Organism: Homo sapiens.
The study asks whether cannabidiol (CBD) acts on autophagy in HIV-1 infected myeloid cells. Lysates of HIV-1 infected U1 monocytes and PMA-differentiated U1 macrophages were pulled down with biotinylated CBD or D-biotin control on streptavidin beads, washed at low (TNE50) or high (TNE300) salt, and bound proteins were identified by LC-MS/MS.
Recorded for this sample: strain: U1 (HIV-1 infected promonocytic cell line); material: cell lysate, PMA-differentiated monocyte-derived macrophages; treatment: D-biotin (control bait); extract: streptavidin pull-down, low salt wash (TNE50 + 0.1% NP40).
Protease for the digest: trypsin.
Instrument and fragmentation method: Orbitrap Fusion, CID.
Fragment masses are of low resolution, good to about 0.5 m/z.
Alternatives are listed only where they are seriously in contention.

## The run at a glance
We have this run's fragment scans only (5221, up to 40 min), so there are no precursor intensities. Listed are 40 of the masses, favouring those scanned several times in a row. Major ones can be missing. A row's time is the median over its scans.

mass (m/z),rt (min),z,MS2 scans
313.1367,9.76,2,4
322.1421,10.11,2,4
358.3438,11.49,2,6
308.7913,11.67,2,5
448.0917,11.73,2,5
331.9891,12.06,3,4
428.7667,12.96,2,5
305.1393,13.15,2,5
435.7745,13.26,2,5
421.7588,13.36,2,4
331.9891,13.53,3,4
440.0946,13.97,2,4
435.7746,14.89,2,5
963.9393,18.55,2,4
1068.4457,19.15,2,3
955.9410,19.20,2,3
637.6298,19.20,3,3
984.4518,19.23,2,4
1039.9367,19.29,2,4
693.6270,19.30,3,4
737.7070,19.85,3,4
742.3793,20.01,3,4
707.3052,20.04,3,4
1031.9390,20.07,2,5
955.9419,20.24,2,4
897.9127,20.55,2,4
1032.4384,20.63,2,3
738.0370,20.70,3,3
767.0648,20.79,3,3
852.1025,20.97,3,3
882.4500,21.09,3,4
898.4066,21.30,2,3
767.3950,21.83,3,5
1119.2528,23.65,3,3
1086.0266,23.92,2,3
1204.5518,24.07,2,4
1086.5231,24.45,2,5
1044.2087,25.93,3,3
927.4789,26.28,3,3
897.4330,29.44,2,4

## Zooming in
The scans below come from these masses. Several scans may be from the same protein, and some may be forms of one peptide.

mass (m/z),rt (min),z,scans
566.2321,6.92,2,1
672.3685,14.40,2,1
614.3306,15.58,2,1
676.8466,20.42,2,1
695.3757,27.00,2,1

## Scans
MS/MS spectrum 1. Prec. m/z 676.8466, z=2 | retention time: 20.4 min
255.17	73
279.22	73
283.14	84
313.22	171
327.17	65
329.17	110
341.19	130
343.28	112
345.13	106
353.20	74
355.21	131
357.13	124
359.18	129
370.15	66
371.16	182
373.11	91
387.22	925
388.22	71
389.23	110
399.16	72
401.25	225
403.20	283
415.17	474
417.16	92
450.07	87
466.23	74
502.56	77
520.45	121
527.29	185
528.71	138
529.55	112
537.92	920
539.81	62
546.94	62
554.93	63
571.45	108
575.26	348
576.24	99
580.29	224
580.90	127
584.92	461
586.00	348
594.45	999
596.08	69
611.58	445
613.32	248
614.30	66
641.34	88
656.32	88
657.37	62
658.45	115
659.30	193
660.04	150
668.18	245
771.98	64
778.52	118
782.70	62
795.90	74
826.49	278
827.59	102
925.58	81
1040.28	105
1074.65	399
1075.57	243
Fragment matches: y2+ 279.22; b3+ 313.22; b10++ 537.92; b5+ 575.26; b5+ M+1 576.24; y10++ 584.92; b11++ 594.45; y11++ 641.34; parent-H2O++ 668.18; y7+ 778.52; y8+ 925.58; b10+ 1074.65; b10+ M+1 1075.57
Peptide call: ALQDFKEGNAIF
Confidence: 99%

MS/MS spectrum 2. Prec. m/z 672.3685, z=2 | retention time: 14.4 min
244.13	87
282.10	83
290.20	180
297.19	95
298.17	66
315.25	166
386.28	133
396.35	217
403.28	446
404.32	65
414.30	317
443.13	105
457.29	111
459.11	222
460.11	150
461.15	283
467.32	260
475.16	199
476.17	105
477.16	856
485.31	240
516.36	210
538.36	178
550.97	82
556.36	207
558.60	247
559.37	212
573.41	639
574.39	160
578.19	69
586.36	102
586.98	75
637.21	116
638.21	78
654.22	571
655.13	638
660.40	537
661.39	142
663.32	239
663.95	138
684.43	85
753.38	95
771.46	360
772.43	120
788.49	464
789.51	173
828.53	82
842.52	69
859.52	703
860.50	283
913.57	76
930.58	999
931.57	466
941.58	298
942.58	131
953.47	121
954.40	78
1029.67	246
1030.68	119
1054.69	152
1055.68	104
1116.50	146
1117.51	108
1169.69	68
Fragment matches: b3+ 244.13; y2+ 290.20; b4-H2O+ 297.19; b4+ 315.25; a5+ or y3-NH3+ 386.28; b5-H2O+ 396.35; y3+ 403.28; y3+ M+1 404.32; b5+ 414.30; a6+ 457.29; b6-H2O+ 467.32; b6+ 485.31; y4+ 516.36; b7-H2O+ 538.36; y11++ 550.97; b7+ 556.36; y5+ 573.41; y5+ M+1 574.39; y12++ 586.36; y6+ 660.40; y6+ M+1 661.39; parent-H2O++ 663.32; b8+ 684.43; b9-H2O+ 753.38; b9+ 771.46; b9+ M+1 772.43; y7+ 788.49; y7+ M+1 789.51; b10+ 828.53; y8-NH3+ 842.52; y8+ 859.52; y8+ M+1 860.50; y9+ 930.58; y9+ M+1 931.57; b11+ 941.58; b11+ M+1 942.58; y10+ 1029.67; y10+ M+1 1030.68; b12+ 1054.69; b12+ M+1 1055.68; b13+ 1169.69
Peptide call: TAAAVAAQSGILDR
Confidence: 99%

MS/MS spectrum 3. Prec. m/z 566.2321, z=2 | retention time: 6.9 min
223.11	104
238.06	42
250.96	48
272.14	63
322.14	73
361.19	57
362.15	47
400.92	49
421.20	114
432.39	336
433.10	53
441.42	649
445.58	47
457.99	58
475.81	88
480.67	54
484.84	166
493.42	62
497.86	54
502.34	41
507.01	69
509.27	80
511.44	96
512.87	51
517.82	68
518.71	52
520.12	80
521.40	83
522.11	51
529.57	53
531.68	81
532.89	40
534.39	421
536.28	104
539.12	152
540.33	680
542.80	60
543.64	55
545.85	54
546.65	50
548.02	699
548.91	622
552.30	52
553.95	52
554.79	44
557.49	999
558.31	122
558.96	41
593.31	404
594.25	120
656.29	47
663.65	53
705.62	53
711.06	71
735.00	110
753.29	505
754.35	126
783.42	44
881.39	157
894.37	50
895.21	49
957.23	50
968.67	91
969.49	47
Fragment matches: a2+ 223.11; y2+ 322.14; b3-H2O+ 361.19; y3+ 421.20; y7-H2O++ 432.39; y7++ 441.42; y8-H2O++ 475.81; y8++ 484.84; b4-NH3+ 522.11; y4+ 536.28; b4+ 539.12; parent-H2O++ 557.49; y5+ 593.31; y5+ M+1 594.25; y6+ 753.29; y6+ M+1 754.35; y7+ 881.39
Peptide call: YSQC(cam)GDVM(ox)R
Confidence: 99%

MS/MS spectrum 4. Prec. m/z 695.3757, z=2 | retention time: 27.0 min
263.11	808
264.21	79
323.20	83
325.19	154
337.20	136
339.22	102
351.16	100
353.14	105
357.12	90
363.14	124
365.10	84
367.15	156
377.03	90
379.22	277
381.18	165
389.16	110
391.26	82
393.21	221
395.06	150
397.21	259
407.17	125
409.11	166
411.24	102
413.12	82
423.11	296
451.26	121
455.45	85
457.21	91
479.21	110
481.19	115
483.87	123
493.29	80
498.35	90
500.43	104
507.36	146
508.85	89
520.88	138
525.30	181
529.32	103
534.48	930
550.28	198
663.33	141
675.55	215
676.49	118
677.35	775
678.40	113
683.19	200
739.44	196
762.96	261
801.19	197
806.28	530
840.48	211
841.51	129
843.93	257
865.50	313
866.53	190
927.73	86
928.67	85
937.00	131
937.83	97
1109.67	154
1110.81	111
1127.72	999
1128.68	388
Fragment matches: y2+ 263.11; b4-H2O+ 379.22; b4+ 397.21; b5-H2O+ 507.36; b5+ 525.30; y5+ 550.28; b8+ 840.48; b8+ M+1 841.51; y8+ 865.50; y8+ M+1 866.53; b11-H2O+ 1109.67; b11-H2O+ M+1 1110.81; b11+ 1127.72; b11+ M+1 1128.68
Peptide call: TVPVQPAFSTVPF
Confidence: 75%

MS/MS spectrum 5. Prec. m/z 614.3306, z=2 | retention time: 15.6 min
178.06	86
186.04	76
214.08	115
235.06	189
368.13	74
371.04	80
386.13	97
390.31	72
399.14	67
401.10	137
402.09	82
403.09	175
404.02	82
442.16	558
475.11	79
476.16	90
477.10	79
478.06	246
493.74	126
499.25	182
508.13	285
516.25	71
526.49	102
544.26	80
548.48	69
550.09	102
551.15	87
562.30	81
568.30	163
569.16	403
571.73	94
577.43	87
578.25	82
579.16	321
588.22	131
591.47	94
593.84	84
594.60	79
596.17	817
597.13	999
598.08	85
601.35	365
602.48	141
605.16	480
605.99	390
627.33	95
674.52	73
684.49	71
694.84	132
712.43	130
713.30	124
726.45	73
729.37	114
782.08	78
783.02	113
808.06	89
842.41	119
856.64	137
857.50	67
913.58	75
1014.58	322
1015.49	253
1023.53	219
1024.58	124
Fragment matches: a2+ 186.04; b2+ 214.08; b4-H2O+ 368.13; b4+ 386.13; y3+ 390.31; b5+ 499.25; y5+ 544.26; y11-H2O++ 548.48; y6+ 601.35; y6+ M+1 602.48; parent-H2O++ 605.16; b6+ 627.33; b7+ 684.49; y7-NH3+ 712.43; y7+ 729.37; y8+ 842.41; y9+ 913.58; y10+ 1014.58; y10+ M+1 1015.49; b11+ 1023.53; b11+ M+1 1024.58
Peptide call: NVTAIQGPGGKW
Confidence: 99%

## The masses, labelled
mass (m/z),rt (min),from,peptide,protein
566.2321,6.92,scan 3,YSQC(cam)GDVM(ox)R,MYL6 (or a close relative)
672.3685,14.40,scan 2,TAAAVAAQSGILDR,SQOR
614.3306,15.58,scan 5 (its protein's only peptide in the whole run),NVTAIQGPGGKW,IDH3A (rests on one peptide)
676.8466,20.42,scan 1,ALQDFKEGNAIF,SQOR
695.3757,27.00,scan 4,TVPVQPAFSTVPF (uncertain),"LGALS9 (or a close relative), if the peptide is right"

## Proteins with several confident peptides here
- Scans 1 and 2: 2 peptides of Sulfide:quinone oxidoreductase, mitochondrial (SQOR, Q9Y6N5). These scans cover residues 181-192 and 345-358 of its 450 residues.